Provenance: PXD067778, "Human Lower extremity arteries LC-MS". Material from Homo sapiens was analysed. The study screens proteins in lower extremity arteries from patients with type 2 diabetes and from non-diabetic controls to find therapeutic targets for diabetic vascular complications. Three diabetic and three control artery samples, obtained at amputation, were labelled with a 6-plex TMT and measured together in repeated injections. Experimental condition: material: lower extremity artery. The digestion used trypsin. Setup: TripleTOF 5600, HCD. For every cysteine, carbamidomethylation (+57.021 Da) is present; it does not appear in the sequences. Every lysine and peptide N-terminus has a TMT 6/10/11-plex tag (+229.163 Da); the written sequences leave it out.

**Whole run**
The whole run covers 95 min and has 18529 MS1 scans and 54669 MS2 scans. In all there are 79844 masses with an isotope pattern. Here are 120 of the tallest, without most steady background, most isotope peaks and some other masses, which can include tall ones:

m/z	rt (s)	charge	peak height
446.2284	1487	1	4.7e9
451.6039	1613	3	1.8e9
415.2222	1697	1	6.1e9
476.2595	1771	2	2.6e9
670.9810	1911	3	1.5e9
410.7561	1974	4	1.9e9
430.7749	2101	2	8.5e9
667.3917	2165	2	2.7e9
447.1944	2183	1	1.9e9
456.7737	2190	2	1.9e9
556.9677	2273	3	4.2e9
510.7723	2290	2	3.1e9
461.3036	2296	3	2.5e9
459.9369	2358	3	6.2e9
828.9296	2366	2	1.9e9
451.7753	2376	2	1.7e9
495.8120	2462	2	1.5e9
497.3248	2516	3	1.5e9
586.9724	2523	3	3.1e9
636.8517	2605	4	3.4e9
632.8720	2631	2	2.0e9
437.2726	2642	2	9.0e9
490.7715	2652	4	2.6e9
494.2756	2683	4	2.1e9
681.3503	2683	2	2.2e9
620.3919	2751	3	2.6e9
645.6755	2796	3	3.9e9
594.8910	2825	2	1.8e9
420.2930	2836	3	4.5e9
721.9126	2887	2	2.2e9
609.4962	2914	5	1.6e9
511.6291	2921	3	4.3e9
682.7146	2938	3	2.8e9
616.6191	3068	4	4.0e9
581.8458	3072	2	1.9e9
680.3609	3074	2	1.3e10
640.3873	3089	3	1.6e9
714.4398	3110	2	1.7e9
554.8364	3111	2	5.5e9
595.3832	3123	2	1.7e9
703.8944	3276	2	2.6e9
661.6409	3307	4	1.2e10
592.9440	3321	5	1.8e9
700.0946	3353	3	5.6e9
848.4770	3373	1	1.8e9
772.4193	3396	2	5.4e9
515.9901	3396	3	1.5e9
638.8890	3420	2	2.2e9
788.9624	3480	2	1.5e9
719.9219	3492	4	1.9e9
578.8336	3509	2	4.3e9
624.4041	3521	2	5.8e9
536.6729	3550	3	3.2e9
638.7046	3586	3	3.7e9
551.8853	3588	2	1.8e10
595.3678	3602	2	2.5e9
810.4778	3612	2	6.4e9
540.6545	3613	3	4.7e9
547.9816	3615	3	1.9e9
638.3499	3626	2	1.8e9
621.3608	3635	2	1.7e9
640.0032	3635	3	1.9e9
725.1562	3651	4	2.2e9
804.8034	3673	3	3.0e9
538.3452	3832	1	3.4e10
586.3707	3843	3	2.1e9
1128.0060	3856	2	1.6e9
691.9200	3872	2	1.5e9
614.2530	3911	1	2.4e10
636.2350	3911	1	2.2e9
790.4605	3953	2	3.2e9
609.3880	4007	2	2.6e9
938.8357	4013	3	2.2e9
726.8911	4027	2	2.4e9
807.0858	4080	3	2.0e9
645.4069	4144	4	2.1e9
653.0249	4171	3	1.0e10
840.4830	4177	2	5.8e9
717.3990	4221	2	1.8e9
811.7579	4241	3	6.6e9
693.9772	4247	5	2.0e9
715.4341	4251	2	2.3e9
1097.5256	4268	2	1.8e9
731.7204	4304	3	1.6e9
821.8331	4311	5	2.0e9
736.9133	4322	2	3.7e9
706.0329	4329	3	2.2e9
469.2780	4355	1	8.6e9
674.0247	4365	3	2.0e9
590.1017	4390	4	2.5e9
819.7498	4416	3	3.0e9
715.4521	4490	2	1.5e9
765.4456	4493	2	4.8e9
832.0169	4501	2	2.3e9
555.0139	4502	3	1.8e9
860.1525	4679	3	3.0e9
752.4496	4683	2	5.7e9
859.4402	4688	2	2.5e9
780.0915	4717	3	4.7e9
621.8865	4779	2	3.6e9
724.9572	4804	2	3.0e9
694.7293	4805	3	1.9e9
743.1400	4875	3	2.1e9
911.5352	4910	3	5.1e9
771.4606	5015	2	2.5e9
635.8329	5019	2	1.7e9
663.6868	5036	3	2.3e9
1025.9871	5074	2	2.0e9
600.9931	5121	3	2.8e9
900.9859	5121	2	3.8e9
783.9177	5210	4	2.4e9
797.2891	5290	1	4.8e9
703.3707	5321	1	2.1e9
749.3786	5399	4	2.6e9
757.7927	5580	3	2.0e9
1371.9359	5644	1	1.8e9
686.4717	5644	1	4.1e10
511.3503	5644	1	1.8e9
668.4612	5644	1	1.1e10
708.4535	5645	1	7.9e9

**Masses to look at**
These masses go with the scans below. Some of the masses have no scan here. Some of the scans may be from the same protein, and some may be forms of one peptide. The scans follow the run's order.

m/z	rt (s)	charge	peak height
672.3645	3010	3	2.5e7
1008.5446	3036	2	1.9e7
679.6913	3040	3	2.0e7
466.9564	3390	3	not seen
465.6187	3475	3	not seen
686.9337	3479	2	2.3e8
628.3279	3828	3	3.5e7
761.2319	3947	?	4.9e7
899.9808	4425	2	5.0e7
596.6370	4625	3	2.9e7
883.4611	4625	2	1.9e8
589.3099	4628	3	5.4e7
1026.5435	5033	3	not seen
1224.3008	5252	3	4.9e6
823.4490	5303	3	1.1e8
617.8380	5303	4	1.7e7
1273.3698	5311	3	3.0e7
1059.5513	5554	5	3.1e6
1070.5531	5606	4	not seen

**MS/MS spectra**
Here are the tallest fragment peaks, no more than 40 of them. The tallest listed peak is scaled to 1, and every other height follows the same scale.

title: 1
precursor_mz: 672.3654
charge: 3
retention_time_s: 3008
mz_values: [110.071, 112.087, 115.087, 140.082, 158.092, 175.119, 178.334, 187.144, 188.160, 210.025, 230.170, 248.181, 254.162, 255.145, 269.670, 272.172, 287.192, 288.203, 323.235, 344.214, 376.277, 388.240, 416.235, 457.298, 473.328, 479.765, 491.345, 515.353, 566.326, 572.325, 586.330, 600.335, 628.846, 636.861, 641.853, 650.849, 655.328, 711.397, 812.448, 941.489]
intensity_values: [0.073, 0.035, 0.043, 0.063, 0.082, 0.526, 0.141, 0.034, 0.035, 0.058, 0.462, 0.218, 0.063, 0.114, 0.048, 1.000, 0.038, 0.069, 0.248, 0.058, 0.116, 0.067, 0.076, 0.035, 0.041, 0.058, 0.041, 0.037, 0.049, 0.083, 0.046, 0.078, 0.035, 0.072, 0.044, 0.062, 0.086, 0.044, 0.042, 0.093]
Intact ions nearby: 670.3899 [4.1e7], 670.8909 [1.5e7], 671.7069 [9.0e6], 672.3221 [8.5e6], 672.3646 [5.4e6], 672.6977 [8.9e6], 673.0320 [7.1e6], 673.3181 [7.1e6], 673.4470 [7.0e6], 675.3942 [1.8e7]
Putative peptide: NIDRTELQTITNDPR, probability 0.99
Marked peaks:
- y1, 175.119
- y2, 272.172
- b1, 344.214
- b2, 457.298
- b3, 572.325
- b6++, 479.765
- b8++, 600.335
- y1-NH3, 158.092
- y2-H2O, 254.162
- y2-NH3, 255.145
- b4-NH3, 711.397
- b5-NH3, 812.448
- b6-NH3, 941.489
- b9-H2O++, 641.853
- imm. R-NH3, 112.087
- tag ion, 230.170

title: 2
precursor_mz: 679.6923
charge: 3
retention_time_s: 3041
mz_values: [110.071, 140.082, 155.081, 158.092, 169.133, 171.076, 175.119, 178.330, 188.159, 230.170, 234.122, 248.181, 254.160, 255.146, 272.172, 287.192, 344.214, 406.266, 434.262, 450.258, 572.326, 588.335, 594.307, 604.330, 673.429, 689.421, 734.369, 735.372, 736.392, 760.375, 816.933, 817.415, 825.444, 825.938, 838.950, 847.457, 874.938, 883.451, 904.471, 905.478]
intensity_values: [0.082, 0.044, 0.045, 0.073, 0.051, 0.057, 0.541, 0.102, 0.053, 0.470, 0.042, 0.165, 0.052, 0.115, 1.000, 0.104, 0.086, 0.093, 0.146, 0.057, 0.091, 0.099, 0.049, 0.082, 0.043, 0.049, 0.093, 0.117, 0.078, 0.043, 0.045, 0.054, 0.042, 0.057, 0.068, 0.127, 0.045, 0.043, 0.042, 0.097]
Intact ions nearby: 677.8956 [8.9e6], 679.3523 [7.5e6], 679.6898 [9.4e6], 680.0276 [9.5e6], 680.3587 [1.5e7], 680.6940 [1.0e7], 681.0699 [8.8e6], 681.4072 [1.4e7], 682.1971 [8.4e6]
Putative peptide: NIDRTELQTITNDPR with a sodium ion in place of a proton (+21.982 Da); the site is not settled, probability 0.40; another sequence or form, probability 0.60
Marked peaks:
- y1, 175.119
- y2, 272.172
- b1, 344.214
- b3, 572.326
- b12++, 825.938
- b13++, 883.451
- y1-NH3, 158.092
- y2-H2O, 254.160
- y2-NH3, 255.146
- b12-H2O++, 816.933
- b13-NH3++, 874.938
- tag ion, 230.170

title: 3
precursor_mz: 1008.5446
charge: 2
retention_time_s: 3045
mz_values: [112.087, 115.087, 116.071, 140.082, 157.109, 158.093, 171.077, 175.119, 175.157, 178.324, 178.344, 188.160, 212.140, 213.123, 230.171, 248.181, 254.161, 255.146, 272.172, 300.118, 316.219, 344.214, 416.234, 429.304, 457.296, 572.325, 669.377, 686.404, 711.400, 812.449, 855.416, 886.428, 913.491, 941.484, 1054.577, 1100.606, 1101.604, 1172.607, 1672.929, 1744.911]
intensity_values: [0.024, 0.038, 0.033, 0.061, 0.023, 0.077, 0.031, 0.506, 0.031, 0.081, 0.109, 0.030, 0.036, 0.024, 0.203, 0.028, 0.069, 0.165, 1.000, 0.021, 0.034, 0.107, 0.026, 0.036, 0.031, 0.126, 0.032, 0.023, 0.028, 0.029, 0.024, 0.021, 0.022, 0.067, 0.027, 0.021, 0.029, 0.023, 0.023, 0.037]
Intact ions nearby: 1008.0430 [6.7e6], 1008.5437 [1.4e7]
Putative peptide: NIDRTELQTITNDPR selected as M+1, probability 0.85; another sequence or form, probability 0.15
Marked peaks:
- y1, 175.119
- y2, 272.172
- b1, 344.214
- b2, 457.296
- b3, 572.325
- y1-H2O, 157.109
- y1-NH3, 158.093
- y2-H2O, 254.161
- y2-NH3, 255.146
- b4-NH3, 711.400
- b5-NH3, 812.449
- b6-NH3, 941.484
- b7-NH3, 1054.577
- a1, 316.219
- a2, 429.304
- imm. R-NH3, 112.087
- tag ion, 230.171

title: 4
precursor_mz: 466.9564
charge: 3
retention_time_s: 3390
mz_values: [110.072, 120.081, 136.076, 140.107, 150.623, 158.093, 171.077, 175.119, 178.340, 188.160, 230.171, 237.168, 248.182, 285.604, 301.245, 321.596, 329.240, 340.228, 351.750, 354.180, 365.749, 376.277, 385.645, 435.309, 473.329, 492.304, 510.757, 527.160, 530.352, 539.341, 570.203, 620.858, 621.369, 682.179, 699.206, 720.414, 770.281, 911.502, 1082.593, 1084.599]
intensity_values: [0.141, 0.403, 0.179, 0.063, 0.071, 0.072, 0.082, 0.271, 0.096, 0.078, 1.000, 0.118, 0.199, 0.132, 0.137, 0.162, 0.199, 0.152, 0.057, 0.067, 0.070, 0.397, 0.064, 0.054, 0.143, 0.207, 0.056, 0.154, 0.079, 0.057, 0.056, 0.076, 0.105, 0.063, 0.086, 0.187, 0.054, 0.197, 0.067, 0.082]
Putative peptide: VYLN[+0.9840]KFR, probability 0.98
Marked peaks:
- y1, 175.119
- y3++, 340.228
- b1, 329.240
- b2, 492.304
- b4, 720.414
- b5++, 539.341
- y1-NH3, 158.093
- a1, 301.245
- imm. F, 120.081
- imm. Y, 136.076
- tag ion, 230.171

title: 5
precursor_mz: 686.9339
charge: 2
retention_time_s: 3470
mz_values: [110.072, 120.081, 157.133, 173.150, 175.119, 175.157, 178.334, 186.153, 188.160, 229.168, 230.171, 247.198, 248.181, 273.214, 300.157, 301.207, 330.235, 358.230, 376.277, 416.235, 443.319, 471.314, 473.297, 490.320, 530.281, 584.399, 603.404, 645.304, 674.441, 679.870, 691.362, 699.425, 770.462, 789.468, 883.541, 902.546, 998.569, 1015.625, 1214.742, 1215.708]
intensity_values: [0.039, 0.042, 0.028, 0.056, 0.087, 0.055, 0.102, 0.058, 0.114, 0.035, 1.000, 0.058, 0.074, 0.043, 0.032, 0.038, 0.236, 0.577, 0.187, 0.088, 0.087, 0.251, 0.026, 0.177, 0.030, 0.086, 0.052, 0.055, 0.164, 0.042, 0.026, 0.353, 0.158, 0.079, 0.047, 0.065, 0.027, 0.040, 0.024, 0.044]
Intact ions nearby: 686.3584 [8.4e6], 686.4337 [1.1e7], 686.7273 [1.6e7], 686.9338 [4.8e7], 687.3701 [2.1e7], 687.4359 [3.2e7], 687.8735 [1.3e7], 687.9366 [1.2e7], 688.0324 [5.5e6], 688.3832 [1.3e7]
Putative peptide: QIIDAINK, probability 0.99
Marked peaks:
- y1, 376.277
- y2, 490.320
- y3, 603.404
- y4, 674.441
- y5, 789.468
- y6, 902.546
- b1, 358.230
- b2, 471.314
- b3, 584.399
- b4, 699.425
- b5, 770.462
- b6, 883.541
- y2-NH3, 473.297
- a1, 330.235
- a2, 443.319
- internal IDA, 300.157
- tag ion, 230.171

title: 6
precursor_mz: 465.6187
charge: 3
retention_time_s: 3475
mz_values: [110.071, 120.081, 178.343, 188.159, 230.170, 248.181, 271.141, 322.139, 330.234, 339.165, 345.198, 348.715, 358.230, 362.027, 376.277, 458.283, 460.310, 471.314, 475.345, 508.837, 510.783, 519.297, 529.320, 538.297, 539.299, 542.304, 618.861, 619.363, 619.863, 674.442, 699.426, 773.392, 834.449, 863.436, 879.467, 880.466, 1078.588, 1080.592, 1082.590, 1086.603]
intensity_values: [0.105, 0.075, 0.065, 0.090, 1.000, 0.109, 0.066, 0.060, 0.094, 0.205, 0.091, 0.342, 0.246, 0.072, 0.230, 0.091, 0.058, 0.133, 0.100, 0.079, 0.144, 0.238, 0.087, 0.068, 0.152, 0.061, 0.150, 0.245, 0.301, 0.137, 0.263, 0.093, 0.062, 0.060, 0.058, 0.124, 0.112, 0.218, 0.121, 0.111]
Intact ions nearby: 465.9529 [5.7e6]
Putative peptide: QIIDAINK with a sodium ion in place of a proton (+21.982 Da); the site is not settled, probability 0.40; another sequence or form, probability 0.60
Marked peaks:
- y1, 376.277
- y4, 674.442
- b1, 358.230
- b2, 471.314
- a1, 330.234
- tag ion, 230.170

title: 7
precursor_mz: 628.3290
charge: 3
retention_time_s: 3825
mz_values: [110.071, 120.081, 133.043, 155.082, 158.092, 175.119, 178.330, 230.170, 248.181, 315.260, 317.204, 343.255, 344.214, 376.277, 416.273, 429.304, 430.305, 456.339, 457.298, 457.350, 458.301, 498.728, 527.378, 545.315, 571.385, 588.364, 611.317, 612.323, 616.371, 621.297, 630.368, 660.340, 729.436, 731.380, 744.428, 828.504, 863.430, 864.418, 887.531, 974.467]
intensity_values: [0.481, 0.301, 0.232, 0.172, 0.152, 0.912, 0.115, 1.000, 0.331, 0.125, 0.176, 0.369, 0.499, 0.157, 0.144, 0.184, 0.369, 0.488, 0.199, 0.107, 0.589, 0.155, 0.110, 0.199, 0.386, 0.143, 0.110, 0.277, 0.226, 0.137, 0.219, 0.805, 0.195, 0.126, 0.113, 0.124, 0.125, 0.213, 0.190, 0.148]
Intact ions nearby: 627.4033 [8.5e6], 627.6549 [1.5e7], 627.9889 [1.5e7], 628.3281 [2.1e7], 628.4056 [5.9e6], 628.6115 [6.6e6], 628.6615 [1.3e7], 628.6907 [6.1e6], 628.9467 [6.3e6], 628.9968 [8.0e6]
Putative peptide: SVEDAQDVSLALTQR, carrying a sodium ion in place of a proton (+21.982 Da) at an undetermined site, probability 0.90
Marked peaks:
- y1, 175.119
- y8, 887.531
- y11++, 612.323
- b1, 317.204
- b2, 416.273
- b3, 545.315
- b4, 660.340
- b5, 731.380
- y1-NH3, 158.092
- tag ion, 230.170

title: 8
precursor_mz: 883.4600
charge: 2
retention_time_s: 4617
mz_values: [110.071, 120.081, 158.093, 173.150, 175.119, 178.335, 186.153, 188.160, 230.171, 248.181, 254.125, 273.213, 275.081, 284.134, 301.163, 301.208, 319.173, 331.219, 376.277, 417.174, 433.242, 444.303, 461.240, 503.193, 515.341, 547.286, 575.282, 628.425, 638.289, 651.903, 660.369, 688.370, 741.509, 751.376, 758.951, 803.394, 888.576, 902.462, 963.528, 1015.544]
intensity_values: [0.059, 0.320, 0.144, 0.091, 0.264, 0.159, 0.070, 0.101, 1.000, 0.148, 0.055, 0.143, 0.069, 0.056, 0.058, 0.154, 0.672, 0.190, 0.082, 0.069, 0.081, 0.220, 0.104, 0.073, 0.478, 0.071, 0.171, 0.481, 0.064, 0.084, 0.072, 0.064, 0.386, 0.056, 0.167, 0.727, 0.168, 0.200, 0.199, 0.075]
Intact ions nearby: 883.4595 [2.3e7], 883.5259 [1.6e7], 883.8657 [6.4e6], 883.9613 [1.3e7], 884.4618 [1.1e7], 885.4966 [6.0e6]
Putative peptide: ACNLDVILGFDGSR, probability 0.99
Marked peaks:
- y1, 175.119
- y3, 319.173
- y6, 638.289
- y7, 751.376
- y9, 963.528
- b1, 301.208
- b2, 461.240
- b3, 575.282
- b4, 688.370
- b5, 803.394
- b6, 902.462
- b7, 1015.544
- y1-NH3, 158.093
- y3-H2O, 301.163
- y4-NH3, 417.174
- a1, 273.213
- a2, 433.242
- a3, 547.286
- a4, 660.369
- internal CN, 275.081
- internal CNLD, 503.193
- imm. F, 120.081
- tag ion, 230.171
Probably co-isolated: TLALLFVGATGAEAEAGGGKK [z=3] - y1 376.277, b2 444.303, b3 515.341, b4 628.425, b5 741.509, b6 888.576

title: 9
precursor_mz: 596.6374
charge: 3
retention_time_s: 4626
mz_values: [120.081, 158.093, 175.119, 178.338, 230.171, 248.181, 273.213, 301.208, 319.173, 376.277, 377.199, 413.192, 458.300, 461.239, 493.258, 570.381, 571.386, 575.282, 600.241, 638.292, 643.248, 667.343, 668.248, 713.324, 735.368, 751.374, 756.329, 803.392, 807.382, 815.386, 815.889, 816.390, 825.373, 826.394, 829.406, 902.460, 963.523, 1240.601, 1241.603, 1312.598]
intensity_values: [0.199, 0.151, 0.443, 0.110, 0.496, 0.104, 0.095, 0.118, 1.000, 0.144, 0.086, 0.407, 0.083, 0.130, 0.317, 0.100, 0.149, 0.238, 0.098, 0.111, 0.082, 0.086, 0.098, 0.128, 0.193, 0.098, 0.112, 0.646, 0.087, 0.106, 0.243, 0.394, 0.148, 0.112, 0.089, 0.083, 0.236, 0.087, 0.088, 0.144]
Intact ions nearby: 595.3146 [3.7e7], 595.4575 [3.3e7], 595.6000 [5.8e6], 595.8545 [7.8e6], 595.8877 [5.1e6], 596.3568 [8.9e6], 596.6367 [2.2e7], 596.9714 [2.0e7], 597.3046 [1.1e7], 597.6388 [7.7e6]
Compared with scan 8, this peptide measures about 21.98 Da heavier. Recurring here: that scan's b1, b2, b3, y1, y3, y6, y7 and y9. Moved by the same mass: that scan's b5 to 825.373.
Putative peptide: ACNLDVILGFDGSR plus a sodium ion in place of a proton (+21.982 Da), site not determined, probability 0.90
Marked peaks:
- y1, 175.119
- y3, 319.173
- y6, 638.292
- y7, 751.374
- y9, 963.523
- b1, 301.208
- b2, 461.239
- b3, 575.282
- b5, 825.373
- y1-NH3, 158.093
- a1, 273.213
- imm. F, 120.081
- tag ion, 230.171

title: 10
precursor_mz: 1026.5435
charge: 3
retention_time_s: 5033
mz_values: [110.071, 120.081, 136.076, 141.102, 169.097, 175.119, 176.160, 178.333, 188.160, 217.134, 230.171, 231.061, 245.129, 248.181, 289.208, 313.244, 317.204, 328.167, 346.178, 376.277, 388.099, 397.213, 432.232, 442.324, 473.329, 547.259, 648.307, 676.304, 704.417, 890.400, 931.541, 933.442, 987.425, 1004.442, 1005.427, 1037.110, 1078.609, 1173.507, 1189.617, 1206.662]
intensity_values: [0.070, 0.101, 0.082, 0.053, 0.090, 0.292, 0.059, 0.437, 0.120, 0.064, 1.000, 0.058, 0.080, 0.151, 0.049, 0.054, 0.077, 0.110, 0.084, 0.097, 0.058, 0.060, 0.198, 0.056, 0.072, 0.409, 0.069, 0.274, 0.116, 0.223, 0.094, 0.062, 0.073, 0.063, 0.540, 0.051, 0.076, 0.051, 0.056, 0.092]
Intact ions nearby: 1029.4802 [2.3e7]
Putative peptide: SDDEVDDPAVELKQFGVAPFTIAR, probability 0.99
Marked peaks:
- y1, 175.119
- y6, 704.417
- y9, 931.541
- y10, 1078.609
- y11, 1206.662
- y17++, 1037.110
- b1, 317.204
- b2, 432.232
- b3, 547.259
- b4, 676.304
- b6, 890.400
- b7, 1005.427
- b9, 1173.507
- b7-H2O, 987.425
- a1, 289.208
- a4, 648.307
- internal PA-CO, 141.102
- internal PA, 169.097
- internal PF-CO, 217.134
- internal DD, 231.061
- internal PF, 245.129
- internal PFT-H2O, 328.167
- internal PFT, 346.178
- internal PAVE, 397.213
- imm. F, 120.081
- tag ion, 230.171

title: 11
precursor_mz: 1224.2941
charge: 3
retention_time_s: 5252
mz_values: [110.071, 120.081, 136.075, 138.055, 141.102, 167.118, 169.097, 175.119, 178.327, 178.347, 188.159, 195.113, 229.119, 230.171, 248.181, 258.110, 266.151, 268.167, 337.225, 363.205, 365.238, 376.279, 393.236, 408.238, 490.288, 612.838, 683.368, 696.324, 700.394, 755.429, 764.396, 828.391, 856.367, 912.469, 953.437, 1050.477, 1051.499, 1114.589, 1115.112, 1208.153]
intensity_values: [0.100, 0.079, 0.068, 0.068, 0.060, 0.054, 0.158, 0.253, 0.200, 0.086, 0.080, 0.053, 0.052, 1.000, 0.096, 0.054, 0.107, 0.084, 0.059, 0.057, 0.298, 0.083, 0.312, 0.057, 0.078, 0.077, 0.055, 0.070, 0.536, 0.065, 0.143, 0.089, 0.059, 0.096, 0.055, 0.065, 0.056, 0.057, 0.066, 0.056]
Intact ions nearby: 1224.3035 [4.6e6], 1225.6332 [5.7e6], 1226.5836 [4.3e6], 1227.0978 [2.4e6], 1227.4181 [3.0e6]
Putative peptide: YPPPAVESDAADIVFLIDSSEGVRPDGFAHIR selected as M+1, probability 0.90
Marked peaks:
- y1, 175.119
- y6, 700.394
- y8, 912.469
- y11++, 612.838
- y14++, 764.396
- y20++, 1114.589
- b1, 393.236
- b2, 490.288
- b5, 755.429
- y3-NH3, 408.238
- y6-NH3, 683.368
- a1, 365.238
- internal PA-CO, 141.102
- internal PP-CO, 167.118
- internal PA, 169.097
- internal PP, 195.113
- internal VE, 229.119
- internal DAA, 258.110
- internal PPA, 266.151
- internal PAV, 268.167
- internal PPPA, 363.205
- imm. H, 110.071
- imm. F, 120.081
- imm. Y, 136.075
- tag ion, 230.171

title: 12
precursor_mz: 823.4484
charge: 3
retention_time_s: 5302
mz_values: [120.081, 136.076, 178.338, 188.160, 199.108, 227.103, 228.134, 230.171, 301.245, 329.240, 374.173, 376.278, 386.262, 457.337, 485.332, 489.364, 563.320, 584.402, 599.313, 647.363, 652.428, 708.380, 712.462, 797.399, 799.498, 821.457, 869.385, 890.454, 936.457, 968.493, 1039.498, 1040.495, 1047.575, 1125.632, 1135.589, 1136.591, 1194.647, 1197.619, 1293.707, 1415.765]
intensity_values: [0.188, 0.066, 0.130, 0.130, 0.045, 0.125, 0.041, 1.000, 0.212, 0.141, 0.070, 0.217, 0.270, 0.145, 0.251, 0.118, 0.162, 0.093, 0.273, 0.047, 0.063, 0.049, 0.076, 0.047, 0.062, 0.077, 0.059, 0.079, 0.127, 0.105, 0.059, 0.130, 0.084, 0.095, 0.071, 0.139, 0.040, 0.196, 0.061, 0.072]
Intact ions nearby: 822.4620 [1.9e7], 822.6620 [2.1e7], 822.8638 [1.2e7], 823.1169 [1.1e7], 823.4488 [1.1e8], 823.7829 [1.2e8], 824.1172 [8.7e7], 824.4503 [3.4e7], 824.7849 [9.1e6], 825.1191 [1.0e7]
Putative peptide: VGVVQFSNDVFPEFYLK with a sodium ion in place of a proton (+21.982 Da); the site is not settled, probability 0.90
Marked peaks:
- y1, 376.278
- y2, 489.364
- y3, 652.428
- y4, 799.498
- y6, 1047.575
- y7, 1194.647
- y8, 1293.707
- y8++, 647.363
- b1, 329.240
- b2, 386.262
- b3, 485.332
- b4, 584.402
- b5, 712.462
- a1, 301.245
- a3, 457.337
- imm. F, 120.081
- imm. Y, 136.076
- tag ion, 230.171

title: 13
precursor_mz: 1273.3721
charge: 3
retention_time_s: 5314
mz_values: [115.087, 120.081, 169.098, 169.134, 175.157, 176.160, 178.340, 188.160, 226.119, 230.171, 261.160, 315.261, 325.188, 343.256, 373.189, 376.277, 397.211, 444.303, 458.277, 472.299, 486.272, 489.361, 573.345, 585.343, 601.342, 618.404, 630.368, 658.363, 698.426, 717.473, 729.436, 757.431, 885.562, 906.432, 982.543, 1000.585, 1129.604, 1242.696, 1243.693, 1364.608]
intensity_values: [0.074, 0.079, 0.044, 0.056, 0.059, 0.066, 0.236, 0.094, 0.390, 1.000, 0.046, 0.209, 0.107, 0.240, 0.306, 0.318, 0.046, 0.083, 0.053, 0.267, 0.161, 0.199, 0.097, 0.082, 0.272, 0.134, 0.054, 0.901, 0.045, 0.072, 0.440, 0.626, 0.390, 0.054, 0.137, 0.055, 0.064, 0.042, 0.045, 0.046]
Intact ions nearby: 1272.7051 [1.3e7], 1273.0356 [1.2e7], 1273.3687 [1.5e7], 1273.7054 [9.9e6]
Putative peptide: IEEGVPQFLVLISSGKSDDEVDDPAVELK selected as M+2, probability 0.99
Marked peaks:
- y1, 376.277
- y2, 489.361
- y3, 618.404
- y4, 717.473
- y6, 885.562
- y7, 1000.585
- b1, 343.256
- b2, 472.299
- b3, 601.342
- b4, 658.363
- b5, 757.431
- b7, 982.543
- b8, 1129.604
- b9, 1242.696
- a1, 315.261
- a2, 444.303
- a3, 573.345
- a4, 630.368
- a5, 729.436
- internal PA, 169.098
- internal PQ, 226.119
- internal FL, 261.160
- internal VPQ, 325.188
- internal PQF, 373.189
- internal PAVE, 397.211
- internal PQFL, 486.272
- internal PQFLV, 585.343
- internal PQFLVL, 698.426
- imm. F, 120.081
- tag ion, 230.171
- b9 iso1, 1243.693

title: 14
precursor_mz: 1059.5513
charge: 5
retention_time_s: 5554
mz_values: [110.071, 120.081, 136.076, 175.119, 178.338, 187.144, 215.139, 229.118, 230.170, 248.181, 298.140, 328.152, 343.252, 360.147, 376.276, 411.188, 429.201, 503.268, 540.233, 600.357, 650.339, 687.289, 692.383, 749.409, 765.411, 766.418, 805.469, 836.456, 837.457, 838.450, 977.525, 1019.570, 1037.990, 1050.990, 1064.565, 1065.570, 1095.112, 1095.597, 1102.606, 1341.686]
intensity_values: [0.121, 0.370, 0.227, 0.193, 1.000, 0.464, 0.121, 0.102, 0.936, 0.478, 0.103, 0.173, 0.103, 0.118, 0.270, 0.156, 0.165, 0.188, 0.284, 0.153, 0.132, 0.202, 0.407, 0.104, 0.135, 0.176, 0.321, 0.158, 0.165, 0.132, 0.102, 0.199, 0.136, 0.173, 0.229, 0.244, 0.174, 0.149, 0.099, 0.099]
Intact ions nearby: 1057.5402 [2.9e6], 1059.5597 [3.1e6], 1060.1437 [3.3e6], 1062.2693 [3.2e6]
Putative peptide: FVSEIVDTVYEDGDSIQVGLVQYNSDPTDEFFLKDFSTKR selected as M+3, probability 0.55; another sequence or form, probability 0.45
Marked peaks:
- y1, 175.119
- y14++, 1095.112
- b4, 692.383
- b5, 805.469
- b7, 1019.570
- b8-H2O, 1102.606
- imm. F, 120.081
- imm. Y, 136.076
- tag ion, 230.170

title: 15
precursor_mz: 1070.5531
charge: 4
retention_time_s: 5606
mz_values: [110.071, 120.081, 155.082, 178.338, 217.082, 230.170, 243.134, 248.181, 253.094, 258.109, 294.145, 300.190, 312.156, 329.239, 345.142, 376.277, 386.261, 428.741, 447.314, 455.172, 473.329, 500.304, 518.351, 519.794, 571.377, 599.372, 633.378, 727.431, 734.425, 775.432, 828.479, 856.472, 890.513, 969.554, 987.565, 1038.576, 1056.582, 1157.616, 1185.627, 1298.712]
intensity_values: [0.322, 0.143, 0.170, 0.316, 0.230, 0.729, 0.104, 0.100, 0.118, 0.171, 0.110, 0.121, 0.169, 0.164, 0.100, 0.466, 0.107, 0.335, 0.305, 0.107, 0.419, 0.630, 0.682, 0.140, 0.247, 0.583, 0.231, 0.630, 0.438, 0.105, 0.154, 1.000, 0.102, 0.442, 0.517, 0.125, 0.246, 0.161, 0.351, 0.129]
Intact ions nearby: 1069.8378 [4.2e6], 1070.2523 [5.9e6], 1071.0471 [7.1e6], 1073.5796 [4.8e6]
Putative peptide: VGNVQELSELSEQVLETLHDAMHETLCPGVTDAAK, probability 0.99
Marked peaks:
- y1, 376.277
- y2, 447.314
- y3, 518.351
- y4, 633.378
- y5, 734.425
- y7, 890.513
- y8, 987.565
- b1, 329.239
- b2, 386.261
- b3, 500.304
- b4, 599.372
- b5, 727.431
- b6, 856.472
- b7, 969.554
- b8, 1056.582
- b9, 1185.627
- b10, 1298.712
- b8-H2O, 1038.576
- a4, 571.377
- a6, 828.479
- internal PG, 155.082
- internal SE, 217.082
- internal EL, 243.134
- internal HD, 253.094
- internal QE, 258.109
- internal SEQ, 345.142
- internal HDAM, 455.172
- imm. H, 110.071
- tag ion, 230.170

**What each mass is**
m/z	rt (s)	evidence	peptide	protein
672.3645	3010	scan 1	NIDRTELQTITNDPR	COL6A3
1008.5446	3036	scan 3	NIDRTELQTITNDPR selected as M+1	COL6A3
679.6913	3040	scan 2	NIDRTELQTITNDPR with a sodium ion in place of a proton (+21.982 Da); the site is not settled (only a guess)	COL6A3, if the peptide is right
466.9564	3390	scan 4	VYLN[+0.9840]KFR	COL6A3
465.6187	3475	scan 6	QIIDAINK plus a sodium ion in place of a proton (+21.982 Da), site not determined (only a guess)	COL6A3, if the peptide is right
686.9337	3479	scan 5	QIIDAINK	COL6A3
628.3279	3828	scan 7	SVEDAQDVSLALTQR with a sodium ion in place of a proton (+21.982 Da); the site is not settled	COL6A3
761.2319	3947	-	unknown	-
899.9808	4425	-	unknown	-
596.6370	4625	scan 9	ACNLDVILGFDGSR with a sodium ion in place of a proton (+21.982 Da) (unlocalised)	COL6A3
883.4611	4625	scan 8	ACNLDVILGFDGSR	COL6A3
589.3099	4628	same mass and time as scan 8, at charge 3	ACNLDVILGFDGSR	COL6A3
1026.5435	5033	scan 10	SDDEVDDPAVELKQFGVAPFTIAR	COL6A3
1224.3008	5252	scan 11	YPPPAVESDAADIVFLIDSSEGVRPDGFAHIR selected as M+1	COL6A3
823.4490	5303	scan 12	VGVVQFSNDVFPEFYLK and a sodium ion in place of a proton (+21.982 Da), position not fixed by the fragments	COL6A3
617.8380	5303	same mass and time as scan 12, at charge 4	VGVVQFSNDVFPEFYLK plus a sodium ion in place of a proton (+21.982 Da), site not determined	COL6A3
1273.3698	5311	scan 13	IEEGVPQFLVLISSGKSDDEVDDPAVELK selected as M+2	COL6A3
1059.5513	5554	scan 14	FVSEIVDTVYEDGDSIQVGLVQYNSDPTDEFFLKDFSTKR selected as M+3 (uncertain)	COL6A3, if the peptide is right
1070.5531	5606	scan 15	VGNVQELSELSEQVLETLHDAMHETLCPGVTDAAK	COL6A3

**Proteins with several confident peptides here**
- Scans 1, 3, 4, 5, 7, 8, 9, 10, 11, 12, 13 and 15: 10 peptides of Collagen alpha-3(VI) chain (COL6A3, P12111). These scans cover residues 1332-1371, 1425-1456, 1475-1491, 1577-1591, 1701-1708, 1755-1769, 1799-1847 and 1932-1938 of its 3177 residues. Scans 2, 6 and 14 may belong here too.